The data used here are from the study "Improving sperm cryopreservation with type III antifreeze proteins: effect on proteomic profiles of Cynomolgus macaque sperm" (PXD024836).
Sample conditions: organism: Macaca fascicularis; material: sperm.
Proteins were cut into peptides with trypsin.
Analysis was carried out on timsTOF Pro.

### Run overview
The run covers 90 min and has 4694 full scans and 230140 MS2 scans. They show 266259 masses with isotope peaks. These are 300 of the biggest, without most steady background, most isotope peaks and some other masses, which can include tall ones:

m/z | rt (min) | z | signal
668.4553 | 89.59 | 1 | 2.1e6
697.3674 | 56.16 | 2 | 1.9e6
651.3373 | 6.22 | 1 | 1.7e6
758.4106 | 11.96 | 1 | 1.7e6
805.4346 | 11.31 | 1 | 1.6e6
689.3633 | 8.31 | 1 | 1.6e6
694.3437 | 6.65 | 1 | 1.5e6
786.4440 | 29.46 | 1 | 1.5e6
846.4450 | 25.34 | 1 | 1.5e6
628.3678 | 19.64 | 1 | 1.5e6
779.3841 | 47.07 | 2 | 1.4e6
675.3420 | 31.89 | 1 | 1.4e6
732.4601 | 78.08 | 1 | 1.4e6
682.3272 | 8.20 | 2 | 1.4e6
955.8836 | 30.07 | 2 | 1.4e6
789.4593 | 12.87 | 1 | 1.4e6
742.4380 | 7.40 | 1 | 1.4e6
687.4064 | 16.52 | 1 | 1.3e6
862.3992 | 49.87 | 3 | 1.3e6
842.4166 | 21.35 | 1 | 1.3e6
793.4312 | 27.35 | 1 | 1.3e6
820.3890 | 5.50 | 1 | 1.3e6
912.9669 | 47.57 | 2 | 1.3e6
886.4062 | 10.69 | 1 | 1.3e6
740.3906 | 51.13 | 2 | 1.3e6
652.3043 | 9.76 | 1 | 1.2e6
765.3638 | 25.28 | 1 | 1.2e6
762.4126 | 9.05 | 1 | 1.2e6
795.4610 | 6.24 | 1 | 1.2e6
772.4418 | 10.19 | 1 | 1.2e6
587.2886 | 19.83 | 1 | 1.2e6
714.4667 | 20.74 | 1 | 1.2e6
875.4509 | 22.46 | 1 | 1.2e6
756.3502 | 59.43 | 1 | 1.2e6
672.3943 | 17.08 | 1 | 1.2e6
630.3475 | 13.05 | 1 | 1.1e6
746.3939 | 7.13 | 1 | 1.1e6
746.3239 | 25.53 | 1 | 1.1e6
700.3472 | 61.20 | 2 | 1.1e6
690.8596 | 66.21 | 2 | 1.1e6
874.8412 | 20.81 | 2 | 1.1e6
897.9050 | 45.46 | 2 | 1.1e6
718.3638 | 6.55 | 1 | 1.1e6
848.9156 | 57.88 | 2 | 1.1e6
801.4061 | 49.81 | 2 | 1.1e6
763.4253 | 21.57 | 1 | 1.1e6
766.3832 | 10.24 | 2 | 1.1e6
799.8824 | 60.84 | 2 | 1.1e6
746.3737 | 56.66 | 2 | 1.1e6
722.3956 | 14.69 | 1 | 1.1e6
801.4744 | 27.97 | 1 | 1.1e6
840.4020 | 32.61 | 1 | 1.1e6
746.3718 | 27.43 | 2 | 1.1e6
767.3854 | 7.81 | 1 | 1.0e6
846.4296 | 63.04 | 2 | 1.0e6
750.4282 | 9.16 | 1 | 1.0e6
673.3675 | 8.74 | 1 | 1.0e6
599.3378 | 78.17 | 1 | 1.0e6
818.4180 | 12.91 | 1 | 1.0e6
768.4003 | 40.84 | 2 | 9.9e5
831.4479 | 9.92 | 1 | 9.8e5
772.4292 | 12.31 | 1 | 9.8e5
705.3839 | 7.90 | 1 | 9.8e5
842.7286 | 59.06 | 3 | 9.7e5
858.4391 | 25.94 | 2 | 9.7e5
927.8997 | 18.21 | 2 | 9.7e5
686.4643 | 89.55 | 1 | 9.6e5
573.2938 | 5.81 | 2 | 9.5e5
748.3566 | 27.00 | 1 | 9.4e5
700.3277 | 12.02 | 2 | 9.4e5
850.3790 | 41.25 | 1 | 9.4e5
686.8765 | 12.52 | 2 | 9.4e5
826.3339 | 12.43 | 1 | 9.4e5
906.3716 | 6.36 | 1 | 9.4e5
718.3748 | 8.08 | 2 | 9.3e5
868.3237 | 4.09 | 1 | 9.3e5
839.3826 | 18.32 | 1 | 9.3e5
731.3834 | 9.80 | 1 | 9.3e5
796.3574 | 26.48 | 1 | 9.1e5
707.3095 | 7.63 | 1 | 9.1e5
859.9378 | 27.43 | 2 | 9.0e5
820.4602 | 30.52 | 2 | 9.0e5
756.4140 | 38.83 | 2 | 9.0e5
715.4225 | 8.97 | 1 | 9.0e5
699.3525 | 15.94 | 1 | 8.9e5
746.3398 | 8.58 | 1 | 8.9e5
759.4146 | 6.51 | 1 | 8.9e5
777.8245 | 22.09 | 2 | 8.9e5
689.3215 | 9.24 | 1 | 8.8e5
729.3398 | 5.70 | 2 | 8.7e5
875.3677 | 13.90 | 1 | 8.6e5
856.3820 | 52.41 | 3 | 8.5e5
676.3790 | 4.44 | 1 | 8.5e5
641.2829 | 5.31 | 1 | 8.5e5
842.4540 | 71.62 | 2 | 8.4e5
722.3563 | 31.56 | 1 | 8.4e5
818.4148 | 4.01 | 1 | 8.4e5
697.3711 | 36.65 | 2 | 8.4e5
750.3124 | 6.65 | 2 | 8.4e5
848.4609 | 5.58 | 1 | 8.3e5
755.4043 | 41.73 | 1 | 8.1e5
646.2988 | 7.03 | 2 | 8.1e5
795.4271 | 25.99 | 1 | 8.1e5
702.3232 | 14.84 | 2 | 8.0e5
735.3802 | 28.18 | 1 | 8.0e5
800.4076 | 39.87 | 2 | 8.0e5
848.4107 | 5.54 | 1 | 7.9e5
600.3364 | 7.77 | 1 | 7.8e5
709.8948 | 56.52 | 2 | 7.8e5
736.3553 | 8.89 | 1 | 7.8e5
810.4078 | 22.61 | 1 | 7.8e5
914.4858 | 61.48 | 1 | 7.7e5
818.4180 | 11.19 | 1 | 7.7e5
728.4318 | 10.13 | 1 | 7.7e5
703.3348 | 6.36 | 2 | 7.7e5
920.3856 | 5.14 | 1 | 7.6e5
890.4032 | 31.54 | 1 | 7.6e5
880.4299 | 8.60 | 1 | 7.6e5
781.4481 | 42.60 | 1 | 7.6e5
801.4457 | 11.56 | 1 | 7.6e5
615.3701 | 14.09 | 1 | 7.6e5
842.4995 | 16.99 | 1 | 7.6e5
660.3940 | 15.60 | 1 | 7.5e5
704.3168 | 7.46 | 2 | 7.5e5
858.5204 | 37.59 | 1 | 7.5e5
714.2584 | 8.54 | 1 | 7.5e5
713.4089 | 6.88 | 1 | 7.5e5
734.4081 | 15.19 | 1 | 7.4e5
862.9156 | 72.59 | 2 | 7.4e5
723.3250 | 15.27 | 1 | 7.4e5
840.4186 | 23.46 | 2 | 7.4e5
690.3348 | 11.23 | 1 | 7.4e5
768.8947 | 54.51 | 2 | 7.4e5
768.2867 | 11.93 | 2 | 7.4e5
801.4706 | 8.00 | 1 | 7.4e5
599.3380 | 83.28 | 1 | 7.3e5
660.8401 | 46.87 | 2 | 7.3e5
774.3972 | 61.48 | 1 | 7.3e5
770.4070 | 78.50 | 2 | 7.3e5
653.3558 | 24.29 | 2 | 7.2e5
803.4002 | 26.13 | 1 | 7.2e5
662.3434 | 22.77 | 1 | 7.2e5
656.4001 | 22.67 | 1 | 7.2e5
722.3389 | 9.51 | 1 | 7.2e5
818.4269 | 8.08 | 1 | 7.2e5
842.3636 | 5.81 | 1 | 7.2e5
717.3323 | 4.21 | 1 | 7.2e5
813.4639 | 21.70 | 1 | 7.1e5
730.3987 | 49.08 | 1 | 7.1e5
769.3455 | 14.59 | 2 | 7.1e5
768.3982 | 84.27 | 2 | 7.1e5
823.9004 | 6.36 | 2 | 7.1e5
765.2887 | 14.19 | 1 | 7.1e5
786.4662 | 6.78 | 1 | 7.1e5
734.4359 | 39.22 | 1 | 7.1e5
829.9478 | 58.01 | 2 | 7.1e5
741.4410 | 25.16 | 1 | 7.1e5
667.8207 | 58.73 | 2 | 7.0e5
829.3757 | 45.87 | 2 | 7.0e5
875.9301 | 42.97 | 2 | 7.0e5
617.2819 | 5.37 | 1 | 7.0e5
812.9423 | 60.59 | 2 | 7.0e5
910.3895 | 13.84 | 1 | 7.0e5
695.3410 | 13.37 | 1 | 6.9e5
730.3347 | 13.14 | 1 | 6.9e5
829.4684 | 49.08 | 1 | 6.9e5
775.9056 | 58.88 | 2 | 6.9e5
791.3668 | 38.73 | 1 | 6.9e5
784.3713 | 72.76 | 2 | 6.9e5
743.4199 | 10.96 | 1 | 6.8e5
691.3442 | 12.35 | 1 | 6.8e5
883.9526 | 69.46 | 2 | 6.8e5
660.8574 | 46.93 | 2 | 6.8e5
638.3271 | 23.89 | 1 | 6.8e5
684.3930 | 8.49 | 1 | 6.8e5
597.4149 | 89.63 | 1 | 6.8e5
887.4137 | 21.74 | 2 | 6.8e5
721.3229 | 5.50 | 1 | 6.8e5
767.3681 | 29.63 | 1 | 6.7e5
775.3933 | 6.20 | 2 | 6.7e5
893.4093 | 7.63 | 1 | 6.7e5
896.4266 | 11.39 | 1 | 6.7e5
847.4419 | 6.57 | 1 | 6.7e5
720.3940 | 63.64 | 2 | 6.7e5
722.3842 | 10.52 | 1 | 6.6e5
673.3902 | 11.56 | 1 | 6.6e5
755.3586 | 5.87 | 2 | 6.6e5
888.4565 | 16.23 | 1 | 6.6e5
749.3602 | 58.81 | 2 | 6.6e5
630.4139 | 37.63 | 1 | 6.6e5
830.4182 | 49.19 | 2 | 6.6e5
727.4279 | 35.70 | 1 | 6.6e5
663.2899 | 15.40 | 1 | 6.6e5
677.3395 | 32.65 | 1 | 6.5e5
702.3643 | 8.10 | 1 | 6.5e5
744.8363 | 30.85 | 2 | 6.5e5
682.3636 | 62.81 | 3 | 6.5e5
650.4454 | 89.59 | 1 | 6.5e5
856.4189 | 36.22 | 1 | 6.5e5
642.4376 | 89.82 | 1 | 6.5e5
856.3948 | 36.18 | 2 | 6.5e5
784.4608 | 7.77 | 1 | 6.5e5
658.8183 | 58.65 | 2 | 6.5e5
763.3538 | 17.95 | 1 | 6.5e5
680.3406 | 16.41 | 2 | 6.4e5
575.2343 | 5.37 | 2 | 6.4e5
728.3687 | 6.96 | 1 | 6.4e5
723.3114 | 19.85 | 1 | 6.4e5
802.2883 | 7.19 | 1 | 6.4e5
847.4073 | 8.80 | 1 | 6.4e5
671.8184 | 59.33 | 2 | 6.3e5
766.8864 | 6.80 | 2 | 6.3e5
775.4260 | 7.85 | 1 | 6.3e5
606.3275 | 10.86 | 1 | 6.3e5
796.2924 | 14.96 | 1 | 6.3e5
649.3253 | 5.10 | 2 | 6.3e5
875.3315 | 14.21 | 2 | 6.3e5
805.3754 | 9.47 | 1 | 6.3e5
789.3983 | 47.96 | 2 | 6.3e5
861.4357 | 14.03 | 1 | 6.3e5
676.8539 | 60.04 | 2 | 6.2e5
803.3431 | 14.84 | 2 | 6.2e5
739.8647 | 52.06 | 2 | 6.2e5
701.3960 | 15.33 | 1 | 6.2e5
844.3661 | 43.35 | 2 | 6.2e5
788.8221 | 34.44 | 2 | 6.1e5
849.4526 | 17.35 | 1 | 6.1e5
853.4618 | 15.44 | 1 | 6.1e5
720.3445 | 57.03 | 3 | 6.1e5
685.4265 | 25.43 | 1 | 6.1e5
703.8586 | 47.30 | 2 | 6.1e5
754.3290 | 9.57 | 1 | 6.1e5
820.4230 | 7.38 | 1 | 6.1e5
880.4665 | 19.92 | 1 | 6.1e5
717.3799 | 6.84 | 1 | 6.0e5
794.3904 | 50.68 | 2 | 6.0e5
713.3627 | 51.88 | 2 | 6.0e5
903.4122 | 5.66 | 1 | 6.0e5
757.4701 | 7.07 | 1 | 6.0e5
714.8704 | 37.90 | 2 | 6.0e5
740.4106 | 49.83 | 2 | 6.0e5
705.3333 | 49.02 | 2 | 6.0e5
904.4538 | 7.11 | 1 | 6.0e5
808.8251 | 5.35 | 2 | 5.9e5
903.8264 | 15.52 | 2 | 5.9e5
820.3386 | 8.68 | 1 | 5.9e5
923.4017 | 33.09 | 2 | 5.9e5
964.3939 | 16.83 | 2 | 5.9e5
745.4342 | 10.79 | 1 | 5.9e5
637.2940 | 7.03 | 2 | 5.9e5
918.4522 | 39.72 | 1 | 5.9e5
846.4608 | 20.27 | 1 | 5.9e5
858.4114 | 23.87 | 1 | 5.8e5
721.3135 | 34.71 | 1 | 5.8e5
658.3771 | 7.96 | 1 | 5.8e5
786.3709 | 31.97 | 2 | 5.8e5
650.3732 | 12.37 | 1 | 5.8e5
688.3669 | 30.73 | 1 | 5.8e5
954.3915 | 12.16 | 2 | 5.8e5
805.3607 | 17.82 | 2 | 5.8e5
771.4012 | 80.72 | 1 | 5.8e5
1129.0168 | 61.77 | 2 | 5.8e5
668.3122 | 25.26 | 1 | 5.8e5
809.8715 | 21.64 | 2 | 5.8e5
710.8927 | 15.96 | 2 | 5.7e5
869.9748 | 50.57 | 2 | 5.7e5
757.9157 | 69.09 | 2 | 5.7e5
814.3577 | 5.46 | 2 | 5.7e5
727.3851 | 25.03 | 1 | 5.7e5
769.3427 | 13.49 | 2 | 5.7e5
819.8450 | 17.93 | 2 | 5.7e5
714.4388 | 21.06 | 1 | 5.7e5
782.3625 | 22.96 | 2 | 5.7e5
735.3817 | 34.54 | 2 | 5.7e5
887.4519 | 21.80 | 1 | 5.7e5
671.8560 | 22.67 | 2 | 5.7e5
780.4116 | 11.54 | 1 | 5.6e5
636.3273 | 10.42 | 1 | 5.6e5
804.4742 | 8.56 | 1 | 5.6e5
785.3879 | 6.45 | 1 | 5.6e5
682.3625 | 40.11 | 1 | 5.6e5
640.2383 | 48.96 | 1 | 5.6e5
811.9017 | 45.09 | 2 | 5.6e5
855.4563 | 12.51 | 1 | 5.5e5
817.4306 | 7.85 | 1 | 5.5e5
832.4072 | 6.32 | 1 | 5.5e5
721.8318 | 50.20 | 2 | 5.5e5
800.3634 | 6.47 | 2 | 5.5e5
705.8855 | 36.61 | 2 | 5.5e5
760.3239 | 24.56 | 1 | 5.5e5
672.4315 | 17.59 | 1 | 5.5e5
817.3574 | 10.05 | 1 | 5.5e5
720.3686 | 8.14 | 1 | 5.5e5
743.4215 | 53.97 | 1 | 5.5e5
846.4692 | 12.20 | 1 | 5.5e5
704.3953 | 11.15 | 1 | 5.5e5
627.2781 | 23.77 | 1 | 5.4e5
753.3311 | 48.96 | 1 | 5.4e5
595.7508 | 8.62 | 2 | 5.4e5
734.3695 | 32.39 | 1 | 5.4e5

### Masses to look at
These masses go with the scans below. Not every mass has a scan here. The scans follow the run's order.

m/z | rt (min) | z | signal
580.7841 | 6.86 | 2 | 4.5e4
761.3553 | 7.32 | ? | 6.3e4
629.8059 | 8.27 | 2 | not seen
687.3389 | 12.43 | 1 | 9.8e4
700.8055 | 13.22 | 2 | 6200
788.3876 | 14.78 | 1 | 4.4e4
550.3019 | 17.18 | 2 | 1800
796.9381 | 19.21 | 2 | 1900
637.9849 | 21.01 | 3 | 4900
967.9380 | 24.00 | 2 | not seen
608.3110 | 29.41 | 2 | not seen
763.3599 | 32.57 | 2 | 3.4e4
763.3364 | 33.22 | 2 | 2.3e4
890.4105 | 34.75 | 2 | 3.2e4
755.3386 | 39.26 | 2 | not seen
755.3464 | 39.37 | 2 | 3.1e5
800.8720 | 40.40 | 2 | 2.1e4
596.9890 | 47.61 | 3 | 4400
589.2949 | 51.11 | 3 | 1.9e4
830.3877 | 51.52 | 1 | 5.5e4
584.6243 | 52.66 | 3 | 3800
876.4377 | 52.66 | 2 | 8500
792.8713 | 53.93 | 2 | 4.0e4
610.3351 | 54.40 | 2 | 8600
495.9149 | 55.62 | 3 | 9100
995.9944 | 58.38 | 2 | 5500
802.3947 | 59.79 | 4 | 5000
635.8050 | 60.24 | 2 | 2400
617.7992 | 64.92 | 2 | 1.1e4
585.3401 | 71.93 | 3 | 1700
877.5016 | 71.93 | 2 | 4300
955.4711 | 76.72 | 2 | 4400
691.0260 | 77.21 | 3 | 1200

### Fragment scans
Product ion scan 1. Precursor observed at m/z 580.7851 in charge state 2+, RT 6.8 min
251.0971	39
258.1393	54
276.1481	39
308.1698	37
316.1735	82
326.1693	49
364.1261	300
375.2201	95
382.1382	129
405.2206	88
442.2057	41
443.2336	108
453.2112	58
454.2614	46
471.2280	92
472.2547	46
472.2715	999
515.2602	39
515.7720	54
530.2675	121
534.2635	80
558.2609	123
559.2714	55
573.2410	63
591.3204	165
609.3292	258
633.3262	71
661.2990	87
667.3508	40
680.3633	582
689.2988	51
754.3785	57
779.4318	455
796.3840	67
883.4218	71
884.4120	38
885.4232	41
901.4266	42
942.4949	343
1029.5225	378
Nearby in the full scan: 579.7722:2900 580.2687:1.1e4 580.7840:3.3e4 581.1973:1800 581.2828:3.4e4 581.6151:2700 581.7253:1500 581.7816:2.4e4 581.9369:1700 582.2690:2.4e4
Peaks accounted for: y_3 375.22; y_4 472.27; y_5 609.33; y_6 680.36; y_7 779.43; y_8 942.49; y_9 1029.52; y_9^2 515.26; b_3 382.14; b_6 689.30; b_8 885.42; y_2-18 258.14; y_4-18 454.26; y_5-18 591.32; b_3-18 364.13; internal-VAH 308.17; internal-PVE 326.17; internal-VAHP 405.22; internal-YVAH 471.23
Candidates:
1) MSYVAHPVEK	0.99

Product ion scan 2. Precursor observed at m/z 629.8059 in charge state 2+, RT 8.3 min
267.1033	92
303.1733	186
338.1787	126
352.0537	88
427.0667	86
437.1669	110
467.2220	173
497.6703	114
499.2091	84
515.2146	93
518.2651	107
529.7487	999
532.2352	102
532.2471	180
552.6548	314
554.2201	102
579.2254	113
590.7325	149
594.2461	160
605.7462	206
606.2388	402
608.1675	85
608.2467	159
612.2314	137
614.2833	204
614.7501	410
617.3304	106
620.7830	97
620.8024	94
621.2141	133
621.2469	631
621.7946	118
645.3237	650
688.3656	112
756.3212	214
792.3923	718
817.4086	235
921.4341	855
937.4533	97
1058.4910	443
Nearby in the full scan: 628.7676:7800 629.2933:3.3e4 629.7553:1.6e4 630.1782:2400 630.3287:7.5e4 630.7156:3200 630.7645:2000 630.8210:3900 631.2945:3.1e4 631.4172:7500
Peaks accounted for: y_2 303.17; y_4 532.25; y_5 645.32; y_6 792.39; y_7 921.43; y_8 1058.49; y_8^2 529.75; b_3 338.18; b_4 467.22; b_5 614.28; y_4-17 515.21; precursor-18^2 620.80
Candidates:
1) TVHEFINDQR	0.99

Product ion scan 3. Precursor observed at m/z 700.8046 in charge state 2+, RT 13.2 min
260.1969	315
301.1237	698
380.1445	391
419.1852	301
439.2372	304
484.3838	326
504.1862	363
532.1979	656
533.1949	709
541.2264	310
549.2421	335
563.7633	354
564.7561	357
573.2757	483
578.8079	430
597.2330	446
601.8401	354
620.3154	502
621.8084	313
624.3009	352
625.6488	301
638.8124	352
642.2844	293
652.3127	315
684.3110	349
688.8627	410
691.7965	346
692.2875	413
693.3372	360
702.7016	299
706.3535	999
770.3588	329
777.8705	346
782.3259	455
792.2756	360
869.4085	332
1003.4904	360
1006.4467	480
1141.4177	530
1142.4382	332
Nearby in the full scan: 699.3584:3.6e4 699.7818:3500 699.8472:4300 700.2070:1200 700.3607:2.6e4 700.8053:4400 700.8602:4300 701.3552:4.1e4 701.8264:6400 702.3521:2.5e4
Peaks accounted for: y_2 260.20; y_6 706.35; y_7 869.41; b_4 532.20; b_9 1141.42; precursor-18^2 691.80; precursor-17^2 692.29
Candidates:
1) SC[Carbamidomethyl]FHYSTEEIK	0.35
2) another sequence or form	0.65

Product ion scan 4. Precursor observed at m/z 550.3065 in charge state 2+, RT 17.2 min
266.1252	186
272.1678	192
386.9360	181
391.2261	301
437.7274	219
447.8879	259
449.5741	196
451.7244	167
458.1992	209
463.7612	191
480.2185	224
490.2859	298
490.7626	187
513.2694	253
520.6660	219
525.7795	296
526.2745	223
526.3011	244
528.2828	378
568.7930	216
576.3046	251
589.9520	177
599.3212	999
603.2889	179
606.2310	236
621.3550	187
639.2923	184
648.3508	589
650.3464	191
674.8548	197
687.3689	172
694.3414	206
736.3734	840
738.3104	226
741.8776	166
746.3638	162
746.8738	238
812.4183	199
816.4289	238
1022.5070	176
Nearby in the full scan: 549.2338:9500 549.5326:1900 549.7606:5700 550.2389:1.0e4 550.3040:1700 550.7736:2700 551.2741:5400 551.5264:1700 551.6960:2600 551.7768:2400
Peaks accounted for: y_2 272.17; y_5 528.28; y_6 599.32; y_7 736.37
Candidates:
1) LIHHAAQGPR	0.55
2) another sequence or form	0.45

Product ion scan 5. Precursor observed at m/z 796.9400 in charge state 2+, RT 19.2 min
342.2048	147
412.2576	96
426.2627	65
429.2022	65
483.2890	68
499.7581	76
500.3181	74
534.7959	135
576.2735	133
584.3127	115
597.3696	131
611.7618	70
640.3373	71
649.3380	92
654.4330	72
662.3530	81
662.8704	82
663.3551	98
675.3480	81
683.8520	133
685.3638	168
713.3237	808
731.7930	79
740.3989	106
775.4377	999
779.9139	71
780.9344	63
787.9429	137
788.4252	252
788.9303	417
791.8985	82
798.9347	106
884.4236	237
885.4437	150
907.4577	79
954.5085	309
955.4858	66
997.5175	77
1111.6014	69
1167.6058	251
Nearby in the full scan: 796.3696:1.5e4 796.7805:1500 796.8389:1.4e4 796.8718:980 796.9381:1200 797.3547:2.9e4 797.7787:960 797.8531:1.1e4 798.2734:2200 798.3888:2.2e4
Peaks accounted for: y_5 576.27; y_6 713.32; y_7 884.42; y_8 997.52; y_10 1167.61; y_10^2 584.31; y_12^2 683.85; y_13^2 740.40; b_4 426.26; b_5 483.29; y_12-17^2 675.35; b_9-18^2 500.32; precursor-18^2 787.94; precursor-17^2 788.43; precursor-17^2 isotope 788.93
Candidates:
1) IIAQGLIK[Carbamyl]HNAESR	0.90

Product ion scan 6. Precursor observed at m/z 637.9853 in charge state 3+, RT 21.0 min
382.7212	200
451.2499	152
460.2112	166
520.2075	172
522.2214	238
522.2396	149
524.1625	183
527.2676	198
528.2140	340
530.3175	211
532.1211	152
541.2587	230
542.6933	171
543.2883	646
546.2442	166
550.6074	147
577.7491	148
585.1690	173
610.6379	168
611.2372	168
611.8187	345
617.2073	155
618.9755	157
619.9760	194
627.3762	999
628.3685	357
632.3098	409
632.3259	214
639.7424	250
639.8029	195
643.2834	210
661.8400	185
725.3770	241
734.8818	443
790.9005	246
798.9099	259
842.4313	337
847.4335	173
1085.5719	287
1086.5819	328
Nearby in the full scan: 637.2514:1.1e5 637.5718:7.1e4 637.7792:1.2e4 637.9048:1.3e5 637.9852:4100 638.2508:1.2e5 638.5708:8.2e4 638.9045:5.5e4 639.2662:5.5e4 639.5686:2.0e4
Peaks accounted for: y_4 530.32; y_5 627.38; y_6^2 382.72; y_7^2 451.25; y_9 1085.57; y_9^2 543.29; y_10^2 611.82; y_12^2 734.88; y_13^2 798.91; y_14^2 842.43; y_16^3 618.98; b_12^2 643.28; precursor-17^3 632.31; y_9 isotope 1086.58
Candidates:
1) GGNSQFVHPSHHPEIIR	0.99

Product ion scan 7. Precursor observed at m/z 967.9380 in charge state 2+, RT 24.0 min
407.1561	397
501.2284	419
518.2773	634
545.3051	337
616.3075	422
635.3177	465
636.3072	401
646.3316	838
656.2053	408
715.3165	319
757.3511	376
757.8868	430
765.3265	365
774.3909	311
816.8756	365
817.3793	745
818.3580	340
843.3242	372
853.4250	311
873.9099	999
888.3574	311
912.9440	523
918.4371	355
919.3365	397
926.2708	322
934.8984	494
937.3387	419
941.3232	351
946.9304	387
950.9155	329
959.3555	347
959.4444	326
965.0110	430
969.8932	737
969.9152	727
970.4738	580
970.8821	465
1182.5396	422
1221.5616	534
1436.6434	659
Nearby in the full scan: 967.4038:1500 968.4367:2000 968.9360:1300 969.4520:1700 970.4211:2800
Peaks accounted for: y_4 518.28; y_5 646.33; y_6 774.39; y_12 1436.64; y_14^2 816.88; y_16^2 873.91; b_8 715.32; y_6-17 757.35; precursor-17^2 959.44
Candidates:
1) TSGGPVDTGPEYQQELEK	0.90

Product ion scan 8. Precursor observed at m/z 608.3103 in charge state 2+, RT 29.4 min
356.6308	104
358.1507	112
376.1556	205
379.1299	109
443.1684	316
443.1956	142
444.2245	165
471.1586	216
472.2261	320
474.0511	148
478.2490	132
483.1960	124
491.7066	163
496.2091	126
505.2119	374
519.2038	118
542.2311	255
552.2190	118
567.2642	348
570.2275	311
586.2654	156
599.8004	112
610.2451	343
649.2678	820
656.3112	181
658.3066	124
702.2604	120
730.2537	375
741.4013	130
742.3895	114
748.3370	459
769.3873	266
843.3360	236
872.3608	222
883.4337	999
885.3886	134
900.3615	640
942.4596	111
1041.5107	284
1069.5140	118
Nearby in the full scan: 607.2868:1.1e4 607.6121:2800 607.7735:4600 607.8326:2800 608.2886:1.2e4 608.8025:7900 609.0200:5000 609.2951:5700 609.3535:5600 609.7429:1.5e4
Peaks accounted for: b_3 472.23; b_5 656.31; b_6 769.39; b_7 883.43; b_8 1069.51; y_8-18 1041.51; a_3 444.22; a_6 741.40; precursor-17^2 599.80
Candidates:
1) RWEPSLNWK	0.95

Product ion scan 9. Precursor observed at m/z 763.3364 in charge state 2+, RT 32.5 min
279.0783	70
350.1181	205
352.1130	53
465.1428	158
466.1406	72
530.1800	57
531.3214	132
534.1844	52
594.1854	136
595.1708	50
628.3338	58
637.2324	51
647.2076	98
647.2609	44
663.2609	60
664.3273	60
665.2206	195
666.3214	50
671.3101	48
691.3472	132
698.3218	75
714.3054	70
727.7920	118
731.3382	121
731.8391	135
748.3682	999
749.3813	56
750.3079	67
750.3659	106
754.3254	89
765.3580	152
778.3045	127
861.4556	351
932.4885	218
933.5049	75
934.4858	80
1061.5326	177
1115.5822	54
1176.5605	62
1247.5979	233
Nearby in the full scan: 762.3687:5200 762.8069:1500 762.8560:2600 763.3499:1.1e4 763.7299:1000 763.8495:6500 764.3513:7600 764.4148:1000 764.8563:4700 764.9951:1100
Peaks accounted for: y_5 531.32; y_6 691.35; y_7 748.37; y_8 861.46; y_9 932.49; y_10 1061.53; y_11 1176.56; y_12 1247.60; b_2 279.08; b_3 350.12; b_4 465.14; b_5 594.19; b_6 665.22; b_7 778.30; y_7-17 731.34; b_6-18 647.21; b_7-64 714.31; a_7 750.31; precursor-18^2 754.33
Candidates:
1) M[Oxidation]MADEALGC[Carbamidomethyl]GLVSR	0.60
2) MM[Oxidation]ADEALGC[Carbamidomethyl]GLVSR	0.40
The peaks do not settle the modification site.

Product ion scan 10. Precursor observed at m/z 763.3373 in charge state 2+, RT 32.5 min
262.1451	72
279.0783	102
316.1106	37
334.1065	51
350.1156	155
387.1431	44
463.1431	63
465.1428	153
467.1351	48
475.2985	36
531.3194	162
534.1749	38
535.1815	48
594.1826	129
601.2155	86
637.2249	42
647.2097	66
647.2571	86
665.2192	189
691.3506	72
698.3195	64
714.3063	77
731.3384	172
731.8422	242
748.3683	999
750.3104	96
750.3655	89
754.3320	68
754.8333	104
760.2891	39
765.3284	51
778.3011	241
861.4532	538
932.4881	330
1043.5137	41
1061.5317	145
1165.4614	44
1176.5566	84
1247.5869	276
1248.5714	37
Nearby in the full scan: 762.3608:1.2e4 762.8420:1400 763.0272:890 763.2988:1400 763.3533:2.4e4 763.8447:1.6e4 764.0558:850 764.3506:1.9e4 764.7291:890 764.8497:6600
Peaks accounted for: y_2 262.15; y_5 531.32; y_6 691.35; y_7 748.37; y_8 861.45; y_9 932.49; y_10 1061.53; y_11 1176.56; y_12 1247.59; b_2 279.08; b_3 350.12; b_4 465.14; b_5 594.18; b_6 665.22; b_7 778.30; b_11 1165.46; y_7-17 731.34; y_10-18 1043.51; b_6-18 647.21; b_7-64 714.31; b_7-18 760.29; a_6 637.22; a_7 750.31; precursor-18^2 754.33; internal-ADE 316.11; precursor-18^2 isotope 754.83
Candidates:
1) M[Oxidation]MADEALGC[Carbamidomethyl]GLVSR	0.50
2) MM[Oxidation]ADEALGC[Carbamidomethyl]GLVSR	0.45
The peaks do not settle the modification site.

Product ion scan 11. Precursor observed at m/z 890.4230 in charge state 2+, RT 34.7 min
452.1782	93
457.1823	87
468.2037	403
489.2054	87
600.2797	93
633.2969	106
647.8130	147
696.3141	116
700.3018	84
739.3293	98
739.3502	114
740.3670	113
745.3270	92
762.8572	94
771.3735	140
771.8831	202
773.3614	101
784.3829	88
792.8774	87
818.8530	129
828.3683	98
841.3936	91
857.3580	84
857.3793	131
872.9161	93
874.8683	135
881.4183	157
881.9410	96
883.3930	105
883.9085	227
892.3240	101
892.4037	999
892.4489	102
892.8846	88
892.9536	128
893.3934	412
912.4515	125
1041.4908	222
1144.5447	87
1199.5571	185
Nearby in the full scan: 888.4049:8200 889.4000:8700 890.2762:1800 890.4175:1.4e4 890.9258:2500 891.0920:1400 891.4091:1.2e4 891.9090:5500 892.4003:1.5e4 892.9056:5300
Peaks accounted for: y_4 468.20; y_7 739.35; b_6 784.38; b_7 912.45; b_8 1041.49; b_10 1199.56; b_10^2 600.28; b_13^2 771.37; b_11-18^2 647.81; b_13-17^2 762.86; precursor-18^2 881.42
Candidates:
1) LYHQLEQETGIQTGY	0.80
2) another sequence or form	0.20

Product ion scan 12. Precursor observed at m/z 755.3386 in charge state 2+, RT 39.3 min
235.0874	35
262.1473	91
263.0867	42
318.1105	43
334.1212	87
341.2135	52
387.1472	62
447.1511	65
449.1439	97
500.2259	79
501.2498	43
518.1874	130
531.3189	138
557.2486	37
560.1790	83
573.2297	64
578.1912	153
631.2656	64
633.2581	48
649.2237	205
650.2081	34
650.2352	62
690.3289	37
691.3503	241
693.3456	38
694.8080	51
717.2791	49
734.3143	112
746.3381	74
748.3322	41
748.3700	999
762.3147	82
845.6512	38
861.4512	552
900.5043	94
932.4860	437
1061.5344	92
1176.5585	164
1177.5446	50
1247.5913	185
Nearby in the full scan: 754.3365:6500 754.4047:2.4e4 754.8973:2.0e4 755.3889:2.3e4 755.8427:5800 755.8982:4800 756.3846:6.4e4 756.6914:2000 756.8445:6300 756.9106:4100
Peaks accounted for: y_2 262.15; y_5 531.32; y_6 691.35; y_7 748.37; y_8 861.45; y_9 932.49; y_10 1061.53; y_11 1176.56; y_12 1247.59; b_2 263.09; b_3 334.12; b_4 449.14; b_5 578.19; b_6 649.22; b_7 762.31; b_5-18 560.18; a_2 235.09; a_7 734.31; precursor-18^2 746.34; internal-MAD 318.11; internal-ADEA 387.15; internal-MADE 447.15
Candidates:
1) MMADEALGC[Carbamidomethyl]GLVSR	0.99

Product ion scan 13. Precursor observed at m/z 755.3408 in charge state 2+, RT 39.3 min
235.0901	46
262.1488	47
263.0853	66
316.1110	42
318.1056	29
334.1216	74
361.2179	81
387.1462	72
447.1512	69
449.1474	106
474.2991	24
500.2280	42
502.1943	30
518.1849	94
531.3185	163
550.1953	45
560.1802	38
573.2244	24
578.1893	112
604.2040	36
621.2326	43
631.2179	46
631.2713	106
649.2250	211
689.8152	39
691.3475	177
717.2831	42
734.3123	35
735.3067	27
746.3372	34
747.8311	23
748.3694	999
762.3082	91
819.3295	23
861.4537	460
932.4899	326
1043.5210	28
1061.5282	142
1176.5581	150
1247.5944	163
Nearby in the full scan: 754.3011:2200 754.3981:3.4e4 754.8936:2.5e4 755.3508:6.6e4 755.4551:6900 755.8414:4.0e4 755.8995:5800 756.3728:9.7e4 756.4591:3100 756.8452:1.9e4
Same precursor as scan 12 and at about the same time. Shared peaks include scan 12's y_5, y_6, y_7, y_8, y_9, y_10, y_11 and y_12.
Peaks accounted for: y_2 262.15; y_3 361.22; y_4 474.30; y_5 531.32; y_6 691.35; y_7 748.37; y_8 861.45; y_9 932.49; y_10 1061.53; y_11 1176.56; y_12 1247.59; y_13^2 689.82; b_2 263.09; b_3 334.12; b_4 449.15; b_5 578.19; b_6 649.23; b_7 762.31; b_8 819.33; y_10-18 1043.52; b_3-18 316.11; b_5-18 560.18; b_6-18 631.22; a_2 235.09; a_5 550.20; a_6 621.23; a_7 734.31; precursor-18^2 746.34; internal-ADEA 387.15; internal-MADE 447.15
Candidates:
1) MMADEALGC[Carbamidomethyl]GLVSR	0.99

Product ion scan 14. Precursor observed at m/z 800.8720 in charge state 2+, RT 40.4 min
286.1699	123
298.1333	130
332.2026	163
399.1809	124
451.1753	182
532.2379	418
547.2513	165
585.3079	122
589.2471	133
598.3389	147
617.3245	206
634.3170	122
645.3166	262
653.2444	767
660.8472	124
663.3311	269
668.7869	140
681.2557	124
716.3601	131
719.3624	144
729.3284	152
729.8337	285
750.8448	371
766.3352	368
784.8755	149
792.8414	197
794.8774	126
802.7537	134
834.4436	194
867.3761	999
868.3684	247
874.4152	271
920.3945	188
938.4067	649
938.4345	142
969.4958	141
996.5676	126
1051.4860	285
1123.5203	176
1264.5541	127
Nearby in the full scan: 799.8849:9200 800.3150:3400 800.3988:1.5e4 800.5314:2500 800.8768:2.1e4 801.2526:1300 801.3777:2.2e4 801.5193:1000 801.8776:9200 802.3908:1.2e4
Peaks accounted for: y_5 653.24; y_6 766.34; y_7 867.38; y_8 938.43; y_9 1051.49; b_6 663.33; y_8-64 874.42; y_8-18 920.39; b_5-18 532.24; b_6-18 645.32; b_7-18 716.36
Candidates:
1) VFTDSIATLSDEM[Oxidation]R	0.90

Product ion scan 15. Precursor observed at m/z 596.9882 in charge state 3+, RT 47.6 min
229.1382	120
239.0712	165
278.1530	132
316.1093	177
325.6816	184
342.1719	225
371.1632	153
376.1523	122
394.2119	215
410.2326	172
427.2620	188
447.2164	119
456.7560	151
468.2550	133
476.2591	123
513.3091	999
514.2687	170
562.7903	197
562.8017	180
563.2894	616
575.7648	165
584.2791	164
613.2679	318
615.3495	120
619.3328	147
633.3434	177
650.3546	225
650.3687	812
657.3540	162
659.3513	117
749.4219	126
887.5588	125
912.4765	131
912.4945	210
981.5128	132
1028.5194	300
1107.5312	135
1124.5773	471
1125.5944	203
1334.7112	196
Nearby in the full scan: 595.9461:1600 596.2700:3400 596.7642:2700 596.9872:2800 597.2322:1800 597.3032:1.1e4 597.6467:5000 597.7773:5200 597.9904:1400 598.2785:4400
Peaks accounted for: y_4 513.31; y_5 650.37; y_7 912.49; y_7^2 456.76; y_8^2 514.27; y_9 1124.58; y_9^2 562.79; y_10^2 619.33; y_11 1334.71; b_3 342.17; y_5-17 633.34; y_11-17^2 659.35; internal-HPQL 476.26
Candidates:
1) LNNLPLPDYVHPQLR	0.99

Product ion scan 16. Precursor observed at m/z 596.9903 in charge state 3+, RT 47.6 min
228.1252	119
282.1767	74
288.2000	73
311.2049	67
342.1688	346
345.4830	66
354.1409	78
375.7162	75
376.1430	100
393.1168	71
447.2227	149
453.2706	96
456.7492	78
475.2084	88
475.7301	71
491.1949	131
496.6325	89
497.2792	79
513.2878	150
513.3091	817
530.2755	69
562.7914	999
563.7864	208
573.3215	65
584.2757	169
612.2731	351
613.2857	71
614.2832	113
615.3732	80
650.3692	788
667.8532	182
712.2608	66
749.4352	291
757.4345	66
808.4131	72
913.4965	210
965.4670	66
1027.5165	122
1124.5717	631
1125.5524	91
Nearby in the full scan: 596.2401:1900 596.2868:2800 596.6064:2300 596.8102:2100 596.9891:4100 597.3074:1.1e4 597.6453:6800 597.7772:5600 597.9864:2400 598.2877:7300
The same precursor as scan 15 and at about the same time. Recurring here: that scan's b_3, y_4, y_5, y_7^2, y_9 and y_9^2.
Peaks accounted for: y_2 288.20; y_4 513.31; y_5 650.37; y_6 749.44; y_7^2 456.75; y_8 1027.52; y_9 1124.57; y_9^2 562.79; y_11^2 667.85; b_3 342.17; internal-PDYVH 612.27
Candidates:
1) LNNLPLPDYVHPQLR	0.99

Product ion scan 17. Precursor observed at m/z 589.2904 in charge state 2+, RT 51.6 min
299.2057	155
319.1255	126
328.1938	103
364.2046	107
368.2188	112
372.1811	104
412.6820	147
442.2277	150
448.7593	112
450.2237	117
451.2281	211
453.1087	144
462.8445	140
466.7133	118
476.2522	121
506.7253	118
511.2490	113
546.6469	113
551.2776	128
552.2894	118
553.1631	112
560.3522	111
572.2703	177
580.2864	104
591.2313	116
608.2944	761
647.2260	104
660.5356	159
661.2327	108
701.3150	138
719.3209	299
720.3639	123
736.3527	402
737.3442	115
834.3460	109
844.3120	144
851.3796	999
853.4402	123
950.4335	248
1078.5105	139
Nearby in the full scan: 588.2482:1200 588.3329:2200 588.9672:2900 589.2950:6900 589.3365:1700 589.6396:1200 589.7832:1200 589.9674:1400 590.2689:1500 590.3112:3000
Peaks accounted for: y_4 450.22; y_5 551.28; y_6 608.29; y_7 736.35; y_8 851.38; y_9 950.43; y_10^2 511.25; y_11 1078.51; b_5 442.23; y_7-17 719.32; y_8-17 834.35; y_9-18^2 466.71; precursor-18^2 580.29
Candidates:
1) VGAVDQGTSSTR	0.99

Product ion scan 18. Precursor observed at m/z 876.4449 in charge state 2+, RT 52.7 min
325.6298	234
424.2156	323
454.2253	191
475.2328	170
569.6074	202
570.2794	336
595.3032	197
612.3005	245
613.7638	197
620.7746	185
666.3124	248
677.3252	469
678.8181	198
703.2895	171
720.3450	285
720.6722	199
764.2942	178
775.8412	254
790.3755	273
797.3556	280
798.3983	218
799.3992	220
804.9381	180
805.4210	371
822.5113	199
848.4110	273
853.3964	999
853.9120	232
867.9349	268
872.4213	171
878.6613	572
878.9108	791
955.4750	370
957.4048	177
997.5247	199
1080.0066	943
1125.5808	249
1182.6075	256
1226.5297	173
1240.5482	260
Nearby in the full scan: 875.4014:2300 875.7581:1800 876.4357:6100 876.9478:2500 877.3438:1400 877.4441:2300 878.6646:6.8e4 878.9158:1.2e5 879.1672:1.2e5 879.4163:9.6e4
Peaks accounted for: y_3 475.23; y_4 612.30; y_7 955.48; y_9 1125.58; y_10 1182.61; b_6 570.28; b_5-18 424.22; b_8-18 666.31; precursor-17^2 867.93
Candidates:
1) SGPTVQGGLPVFHWNR	0.85
2) another sequence or form	0.15

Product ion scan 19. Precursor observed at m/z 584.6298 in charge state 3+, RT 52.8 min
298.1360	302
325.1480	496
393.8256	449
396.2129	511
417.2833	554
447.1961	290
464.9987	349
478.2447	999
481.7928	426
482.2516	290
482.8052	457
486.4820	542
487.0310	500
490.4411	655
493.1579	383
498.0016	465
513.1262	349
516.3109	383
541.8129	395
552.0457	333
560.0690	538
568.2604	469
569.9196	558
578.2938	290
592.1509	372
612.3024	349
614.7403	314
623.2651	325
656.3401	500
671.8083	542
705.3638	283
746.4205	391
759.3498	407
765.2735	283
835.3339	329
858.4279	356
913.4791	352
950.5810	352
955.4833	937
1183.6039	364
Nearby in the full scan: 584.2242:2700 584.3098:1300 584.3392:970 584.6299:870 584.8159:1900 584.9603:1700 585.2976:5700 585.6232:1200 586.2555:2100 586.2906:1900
Peaks accounted for: y_4 612.30; y_5 759.35; y_6 858.43; y_7 955.48; y_7^2 478.24; y_12^2 705.36; y_4-17^2 298.14; b_4-18 325.15
Candidates:
1) SGPTVQGGLPVFHWNR	0.90

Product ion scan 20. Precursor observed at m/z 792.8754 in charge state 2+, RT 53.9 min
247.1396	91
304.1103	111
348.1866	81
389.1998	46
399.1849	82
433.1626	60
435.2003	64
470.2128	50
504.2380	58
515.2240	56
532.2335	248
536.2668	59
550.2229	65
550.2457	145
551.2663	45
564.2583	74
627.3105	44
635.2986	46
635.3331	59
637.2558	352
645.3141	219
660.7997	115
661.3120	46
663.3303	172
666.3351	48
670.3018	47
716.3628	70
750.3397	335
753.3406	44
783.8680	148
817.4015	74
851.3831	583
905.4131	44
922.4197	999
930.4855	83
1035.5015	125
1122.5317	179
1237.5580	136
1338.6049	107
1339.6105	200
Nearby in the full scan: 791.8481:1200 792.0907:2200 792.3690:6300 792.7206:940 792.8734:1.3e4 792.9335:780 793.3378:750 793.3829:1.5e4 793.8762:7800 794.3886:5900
Against scan 14, the neutral mass is about 15.99 Da lighter. Shared peaks include scan 14's b_6. Moved by the same mass: that scan's y_5 to 637.26, y_6 to 750.34, y_7 to 851.38, y_9 to 1035.50.
Peaks accounted for: y_3 435.20; y_4 550.22; y_5 637.26; y_6 750.34; y_7 851.38; y_8 922.42; y_9 1035.50; y_10 1122.53; y_11 1237.56; y_12 1338.60; b_2 247.14; b_3 348.19; b_5 550.25; b_6 663.33; y_12-18^2 660.80; b_5-18 532.23; b_6-18 645.31; b_8-18 817.40; b_9-18 930.49; a_6 635.33; precursor-18^2 783.87; internal-TDS 304.11
Candidates:
1) VFTDSIATLSDEMR	0.99

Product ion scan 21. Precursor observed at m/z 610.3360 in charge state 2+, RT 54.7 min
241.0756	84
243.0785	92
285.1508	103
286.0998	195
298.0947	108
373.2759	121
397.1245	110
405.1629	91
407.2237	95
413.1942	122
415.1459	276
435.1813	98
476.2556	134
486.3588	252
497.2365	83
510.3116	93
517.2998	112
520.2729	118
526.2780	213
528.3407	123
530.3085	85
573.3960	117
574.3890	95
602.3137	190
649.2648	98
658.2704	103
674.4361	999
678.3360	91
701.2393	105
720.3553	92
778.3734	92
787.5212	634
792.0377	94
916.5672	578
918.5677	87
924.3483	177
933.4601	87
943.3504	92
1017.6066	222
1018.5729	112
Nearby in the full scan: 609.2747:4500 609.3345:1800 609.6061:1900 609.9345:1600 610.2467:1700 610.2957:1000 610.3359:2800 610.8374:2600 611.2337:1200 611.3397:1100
Peaks accounted for: y_3 373.28; y_4 486.36; y_5 573.40; y_6 674.44; y_7 787.52; y_8 916.57; y_9 1017.61; b_3-18 286.10
Candidates:
1) DSTEITSILLK	0.99

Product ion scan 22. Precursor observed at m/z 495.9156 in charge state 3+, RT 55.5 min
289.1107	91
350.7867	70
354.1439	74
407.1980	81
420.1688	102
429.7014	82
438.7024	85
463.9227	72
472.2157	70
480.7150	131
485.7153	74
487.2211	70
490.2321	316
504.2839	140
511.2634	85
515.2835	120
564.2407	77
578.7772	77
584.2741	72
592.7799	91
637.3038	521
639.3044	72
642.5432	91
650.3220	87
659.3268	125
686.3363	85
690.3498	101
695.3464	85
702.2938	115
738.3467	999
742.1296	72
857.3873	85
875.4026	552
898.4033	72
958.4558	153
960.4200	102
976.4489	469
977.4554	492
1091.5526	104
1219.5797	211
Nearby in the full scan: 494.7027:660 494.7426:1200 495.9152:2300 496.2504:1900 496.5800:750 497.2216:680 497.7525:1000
Peaks accounted for: y_3 490.23; y_4 637.30; y_5 738.35; y_6 875.40; y_7 976.45; y_10^2 659.33; y_6-18 857.39; y_10-18^2 650.32; y_11-17^2 686.34; internal-THTF 487.22; internal-TFWE 564.24; y_7 isotope 977.46
Candidates:
1) PAVEITHTFWER	0.99

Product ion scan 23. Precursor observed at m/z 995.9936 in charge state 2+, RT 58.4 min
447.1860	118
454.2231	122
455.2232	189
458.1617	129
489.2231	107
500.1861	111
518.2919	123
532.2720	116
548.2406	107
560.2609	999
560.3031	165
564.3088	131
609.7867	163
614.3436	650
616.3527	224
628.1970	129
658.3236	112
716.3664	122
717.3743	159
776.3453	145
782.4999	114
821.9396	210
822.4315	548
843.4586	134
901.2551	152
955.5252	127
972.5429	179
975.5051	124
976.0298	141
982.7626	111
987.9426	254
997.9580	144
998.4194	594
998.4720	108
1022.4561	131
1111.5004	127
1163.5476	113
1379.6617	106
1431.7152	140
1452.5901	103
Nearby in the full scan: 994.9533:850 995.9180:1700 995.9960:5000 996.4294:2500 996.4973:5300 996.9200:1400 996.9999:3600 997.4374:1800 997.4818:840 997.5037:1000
Peaks accounted for: y_5 614.34; y_8 955.53; y_12 1431.72; y_12^2 716.37; b_4 447.19; b_5 560.26; a_5 532.27
Candidates:
1) YGEPIPSEYIEVPLQEK	0.60
2) another sequence or form	0.40

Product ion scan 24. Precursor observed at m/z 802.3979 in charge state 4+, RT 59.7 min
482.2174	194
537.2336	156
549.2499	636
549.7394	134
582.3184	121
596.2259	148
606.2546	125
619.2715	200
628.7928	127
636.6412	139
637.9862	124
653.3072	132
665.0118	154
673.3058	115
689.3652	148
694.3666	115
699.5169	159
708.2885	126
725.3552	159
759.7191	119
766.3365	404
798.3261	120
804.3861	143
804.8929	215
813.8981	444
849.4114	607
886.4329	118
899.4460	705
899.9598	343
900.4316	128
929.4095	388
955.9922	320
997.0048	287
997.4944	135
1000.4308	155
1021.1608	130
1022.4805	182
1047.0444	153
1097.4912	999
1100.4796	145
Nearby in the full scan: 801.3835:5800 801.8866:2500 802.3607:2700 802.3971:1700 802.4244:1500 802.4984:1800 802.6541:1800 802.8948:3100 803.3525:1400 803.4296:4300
Peaks accounted for: y_5 619.27; y_6 766.34; y_7 929.41; y_8 1000.43; y_9 1097.49; y_9^2 549.25; b_15^2 813.90; b_16^2 849.41; b_15-18^2 804.89; b_19-18^2 997.00; b_19-17^2 997.49; b_20-17^2 1047.04; internal-PVTNAV 582.32; internal-PAYFND 708.29
Candidates:
1) MKETAEAFLGHPVTNAVITVPAYFNDSQR	0.90

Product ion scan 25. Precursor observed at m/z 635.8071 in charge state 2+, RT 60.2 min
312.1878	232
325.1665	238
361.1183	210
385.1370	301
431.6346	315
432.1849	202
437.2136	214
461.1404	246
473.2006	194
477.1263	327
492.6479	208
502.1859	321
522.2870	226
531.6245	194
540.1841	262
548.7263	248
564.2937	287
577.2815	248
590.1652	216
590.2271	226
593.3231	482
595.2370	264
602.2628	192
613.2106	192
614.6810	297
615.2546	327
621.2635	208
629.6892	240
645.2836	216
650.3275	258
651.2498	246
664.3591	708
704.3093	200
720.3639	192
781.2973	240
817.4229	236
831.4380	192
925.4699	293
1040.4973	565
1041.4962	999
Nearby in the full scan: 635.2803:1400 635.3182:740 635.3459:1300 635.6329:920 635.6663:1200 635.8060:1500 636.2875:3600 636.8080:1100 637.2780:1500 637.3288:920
Peaks accounted for: y_4 522.29; y_5 593.32; y_6 664.36; y_8 925.47; y_9 1040.50; b_5-17 590.23; internal-FAAF 437.21
Candidates:
1) VMDNFAAFVEK	0.99

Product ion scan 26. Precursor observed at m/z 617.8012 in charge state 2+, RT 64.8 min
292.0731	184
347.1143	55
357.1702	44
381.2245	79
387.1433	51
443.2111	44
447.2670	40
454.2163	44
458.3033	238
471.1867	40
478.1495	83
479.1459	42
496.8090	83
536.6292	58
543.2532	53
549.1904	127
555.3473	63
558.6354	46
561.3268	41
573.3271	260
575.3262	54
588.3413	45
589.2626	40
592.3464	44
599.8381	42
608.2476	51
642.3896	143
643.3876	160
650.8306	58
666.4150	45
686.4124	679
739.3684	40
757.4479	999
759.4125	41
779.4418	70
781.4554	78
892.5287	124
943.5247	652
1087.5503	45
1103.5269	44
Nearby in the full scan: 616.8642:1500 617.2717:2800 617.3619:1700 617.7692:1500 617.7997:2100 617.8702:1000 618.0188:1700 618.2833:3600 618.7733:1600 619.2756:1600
Peaks accounted for: y_4 458.30; y_5 573.33; y_6 686.41; y_7 757.45; y_8 943.52; b_2 292.07; b_3 478.15; b_4 549.19; internal-C[Carbamidomethyl]W 347.11; internal-ALDG 357.17
Candidates:
1) MC[Carbamidomethyl]WALDGLLR	0.99

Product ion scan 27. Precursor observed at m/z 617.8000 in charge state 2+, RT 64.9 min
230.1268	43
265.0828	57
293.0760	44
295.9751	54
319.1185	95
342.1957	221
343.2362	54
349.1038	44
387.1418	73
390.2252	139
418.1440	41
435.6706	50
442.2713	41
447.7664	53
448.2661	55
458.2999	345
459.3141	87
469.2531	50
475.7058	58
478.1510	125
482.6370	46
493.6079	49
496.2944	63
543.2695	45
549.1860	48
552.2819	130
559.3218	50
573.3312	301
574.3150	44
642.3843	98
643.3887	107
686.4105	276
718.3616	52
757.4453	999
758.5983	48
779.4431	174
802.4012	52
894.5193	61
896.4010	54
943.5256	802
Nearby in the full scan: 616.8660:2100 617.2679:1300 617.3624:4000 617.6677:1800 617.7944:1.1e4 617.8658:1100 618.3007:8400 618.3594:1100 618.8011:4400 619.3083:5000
Same precursor as scan 26 and at about the same time. The peaks in common include that scan's b_3, b_4, y_4, y_5, y_6, y_7 and y_8.
Peaks accounted for: y_4 458.30; y_5 573.33; y_6 686.41; y_7 757.45; y_8 943.53; y_9^2 552.28; b_3 478.15; b_4 549.19; y_9-18^2 543.27
Candidates:
1) MC[Carbamidomethyl]WALDGLLR	0.99

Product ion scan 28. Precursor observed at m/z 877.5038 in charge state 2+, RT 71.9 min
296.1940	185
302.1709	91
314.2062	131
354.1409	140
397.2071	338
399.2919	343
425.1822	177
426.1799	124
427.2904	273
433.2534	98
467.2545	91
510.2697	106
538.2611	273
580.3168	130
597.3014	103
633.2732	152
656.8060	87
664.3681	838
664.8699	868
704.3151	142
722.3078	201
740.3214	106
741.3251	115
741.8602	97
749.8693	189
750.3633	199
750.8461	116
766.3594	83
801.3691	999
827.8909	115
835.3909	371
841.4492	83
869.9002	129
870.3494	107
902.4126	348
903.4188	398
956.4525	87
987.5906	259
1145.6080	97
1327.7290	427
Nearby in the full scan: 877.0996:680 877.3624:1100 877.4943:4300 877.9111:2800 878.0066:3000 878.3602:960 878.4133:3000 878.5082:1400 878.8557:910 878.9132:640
Peaks accounted for: y_9 987.59; y_12 1327.73; y_12^2 664.37; b_3 314.21; b_4 427.29; b_3-18 296.19; a_4 399.29; y_12^2 isotope 664.87
Candidates:
1) LTVIPQDPVLFVGTVR	0.60
2) another sequence or form	0.40

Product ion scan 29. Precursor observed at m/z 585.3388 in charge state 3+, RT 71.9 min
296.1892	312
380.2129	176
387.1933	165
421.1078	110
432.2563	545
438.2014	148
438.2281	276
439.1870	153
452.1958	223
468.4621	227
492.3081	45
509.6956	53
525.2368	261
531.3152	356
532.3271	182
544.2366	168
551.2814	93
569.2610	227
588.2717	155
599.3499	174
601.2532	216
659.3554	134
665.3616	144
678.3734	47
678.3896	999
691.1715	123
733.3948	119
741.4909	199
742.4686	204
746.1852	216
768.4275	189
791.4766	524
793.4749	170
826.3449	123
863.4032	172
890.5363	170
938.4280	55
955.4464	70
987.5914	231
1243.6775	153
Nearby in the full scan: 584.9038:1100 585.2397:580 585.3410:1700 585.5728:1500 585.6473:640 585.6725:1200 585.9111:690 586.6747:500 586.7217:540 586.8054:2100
Peaks accounted for: y_4 432.26; y_5 531.32; y_6 678.39; y_7 791.48; y_8 890.54; y_9 987.59; b_3-18 296.19
Candidates:
1) LTVIPQDPVLFVGTVR	0.90

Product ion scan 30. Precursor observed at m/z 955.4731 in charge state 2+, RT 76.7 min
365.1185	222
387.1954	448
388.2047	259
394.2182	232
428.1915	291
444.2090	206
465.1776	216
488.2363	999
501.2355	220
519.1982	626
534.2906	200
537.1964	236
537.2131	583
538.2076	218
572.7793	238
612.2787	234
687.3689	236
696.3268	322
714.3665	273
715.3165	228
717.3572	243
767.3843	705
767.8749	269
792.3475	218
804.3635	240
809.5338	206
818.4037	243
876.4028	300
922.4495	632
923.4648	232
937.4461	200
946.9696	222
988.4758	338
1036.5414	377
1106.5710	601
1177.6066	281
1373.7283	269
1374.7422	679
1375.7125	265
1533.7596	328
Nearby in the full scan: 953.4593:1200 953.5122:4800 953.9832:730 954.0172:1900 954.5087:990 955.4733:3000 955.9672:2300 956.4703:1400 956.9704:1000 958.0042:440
Peaks accounted for: y_3 387.20; y_4 488.24; y_8 922.45; y_10 1106.57; y_11 1177.61; y_13 1373.73; y_13^2 687.37; y_14 1533.76; y_14^2 767.38; b_5 537.21; b_8 804.36; b_10 988.48; y_7-17 818.40; b_5-18 519.20; b_7-18 715.32; internal-C[Carbamidomethyl]PVA 428.19
Candidates:
1) FGATC[Carbamidomethyl]PVAALSSFLTPDR	0.90

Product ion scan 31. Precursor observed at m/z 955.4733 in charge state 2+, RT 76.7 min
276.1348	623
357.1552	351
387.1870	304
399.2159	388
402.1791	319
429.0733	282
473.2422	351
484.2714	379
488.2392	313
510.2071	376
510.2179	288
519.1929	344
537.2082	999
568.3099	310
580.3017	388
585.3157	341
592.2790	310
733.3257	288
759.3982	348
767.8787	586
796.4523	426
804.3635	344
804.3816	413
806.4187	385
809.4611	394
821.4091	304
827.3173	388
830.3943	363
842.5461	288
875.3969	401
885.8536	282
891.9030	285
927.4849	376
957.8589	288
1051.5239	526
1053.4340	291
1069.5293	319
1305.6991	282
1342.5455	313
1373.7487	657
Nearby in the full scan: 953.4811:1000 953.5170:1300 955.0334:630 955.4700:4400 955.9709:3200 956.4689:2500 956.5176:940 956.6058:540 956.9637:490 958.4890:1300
The same precursor as scan 30 and at about the same time. Recurring here: scan 30's b_5, b_8, y_4 and y_13.
Peaks accounted for: y_4 488.24; y_13 1373.75; b_3 276.13; b_5 537.21; b_7 733.33; b_8 804.36; b_9 875.40; y_11-18^2 580.30; b_5-18 519.19; internal-C[Carbamidomethyl]PV 357.16
Candidates:
1) FGATC[Carbamidomethyl]PVAALSSFLTPDR	0.65
2) another sequence or form	0.35

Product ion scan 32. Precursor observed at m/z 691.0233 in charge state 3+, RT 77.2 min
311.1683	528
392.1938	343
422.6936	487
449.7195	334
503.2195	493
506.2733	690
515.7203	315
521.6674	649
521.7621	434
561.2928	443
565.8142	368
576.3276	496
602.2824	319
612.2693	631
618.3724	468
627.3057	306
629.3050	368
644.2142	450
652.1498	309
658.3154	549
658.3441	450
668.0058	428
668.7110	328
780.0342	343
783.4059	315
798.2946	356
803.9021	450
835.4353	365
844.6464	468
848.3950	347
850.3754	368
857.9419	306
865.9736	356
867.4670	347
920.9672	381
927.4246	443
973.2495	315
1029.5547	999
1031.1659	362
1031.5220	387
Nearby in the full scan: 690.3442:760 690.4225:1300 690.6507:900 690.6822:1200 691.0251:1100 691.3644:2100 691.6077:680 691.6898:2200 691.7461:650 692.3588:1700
Peaks accounted for: y_5 576.33; y_9 1029.55; b_5 629.31; y_9-18^2 506.27; y_16-17^2 920.97; b_5-17 612.27
Candidates:
1) VNQWTTNVVEQT[Dehydrated]LSQLTK	0.20
2) VNQWTTNVVE[Dehydrated]QTLSQLTK	0.10
3) another sequence or form	0.70
The peaks do not settle the modification site.

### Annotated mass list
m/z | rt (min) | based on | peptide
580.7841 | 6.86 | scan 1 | MSYVAHPVEK
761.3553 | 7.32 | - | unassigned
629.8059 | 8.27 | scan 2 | TVHEFINDQR
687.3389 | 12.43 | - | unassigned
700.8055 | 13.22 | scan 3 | SC[Carbamidomethyl]FHYSTEEIK (only a guess)
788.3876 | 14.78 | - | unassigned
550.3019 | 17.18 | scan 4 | LIHHAAQGPR (uncertain)
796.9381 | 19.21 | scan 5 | IIAQGLIK[Carbamyl]HNAESR
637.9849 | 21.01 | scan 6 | GGNSQFVHPSHHPEIIR
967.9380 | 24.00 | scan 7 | TSGGPVDTGPEYQQELEK
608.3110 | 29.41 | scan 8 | RWEPSLNWK
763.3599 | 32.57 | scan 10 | M[Oxidation]MADEALGC[Carbamidomethyl]GLVSR (site uncertain)
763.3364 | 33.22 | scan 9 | M[Oxidation]MADEALGC[Carbamidomethyl]GLVSR (site uncertain)
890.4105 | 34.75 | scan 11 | LYHQLEQETGIQTGY (uncertain)
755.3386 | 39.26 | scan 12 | MMADEALGC[Carbamidomethyl]GLVSR
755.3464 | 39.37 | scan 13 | MMADEALGC[Carbamidomethyl]GLVSR
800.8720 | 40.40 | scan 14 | VFTDSIATLSDEM[Oxidation]R
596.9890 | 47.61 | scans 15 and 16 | LNNLPLPDYVHPQLR
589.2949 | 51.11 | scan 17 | VGAVDQGTSSTR
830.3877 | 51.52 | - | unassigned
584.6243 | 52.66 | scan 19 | SGPTVQGGLPVFHWNR
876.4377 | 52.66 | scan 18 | SGPTVQGGLPVFHWNR
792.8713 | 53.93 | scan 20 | VFTDSIATLSDEMR
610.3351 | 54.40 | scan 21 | DSTEITSILLK
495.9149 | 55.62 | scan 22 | PAVEITHTFWER
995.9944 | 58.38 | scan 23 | YGEPIPSEYIEVPLQEK (uncertain)
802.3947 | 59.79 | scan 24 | MKETAEAFLGHPVTNAVITVPAYFNDSQR
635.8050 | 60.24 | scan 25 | VMDNFAAFVEK
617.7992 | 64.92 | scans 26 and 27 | MC[Carbamidomethyl]WALDGLLR
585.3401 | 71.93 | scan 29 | LTVIPQDPVLFVGTVR
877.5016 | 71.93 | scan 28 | LTVIPQDPVLFVGTVR (uncertain)
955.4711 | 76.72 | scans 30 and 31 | FGATC[Carbamidomethyl]PVAALSSFLTPDR
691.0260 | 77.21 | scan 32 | VNQWTTNVVEQT[Dehydrated]LSQLTK (only a guess)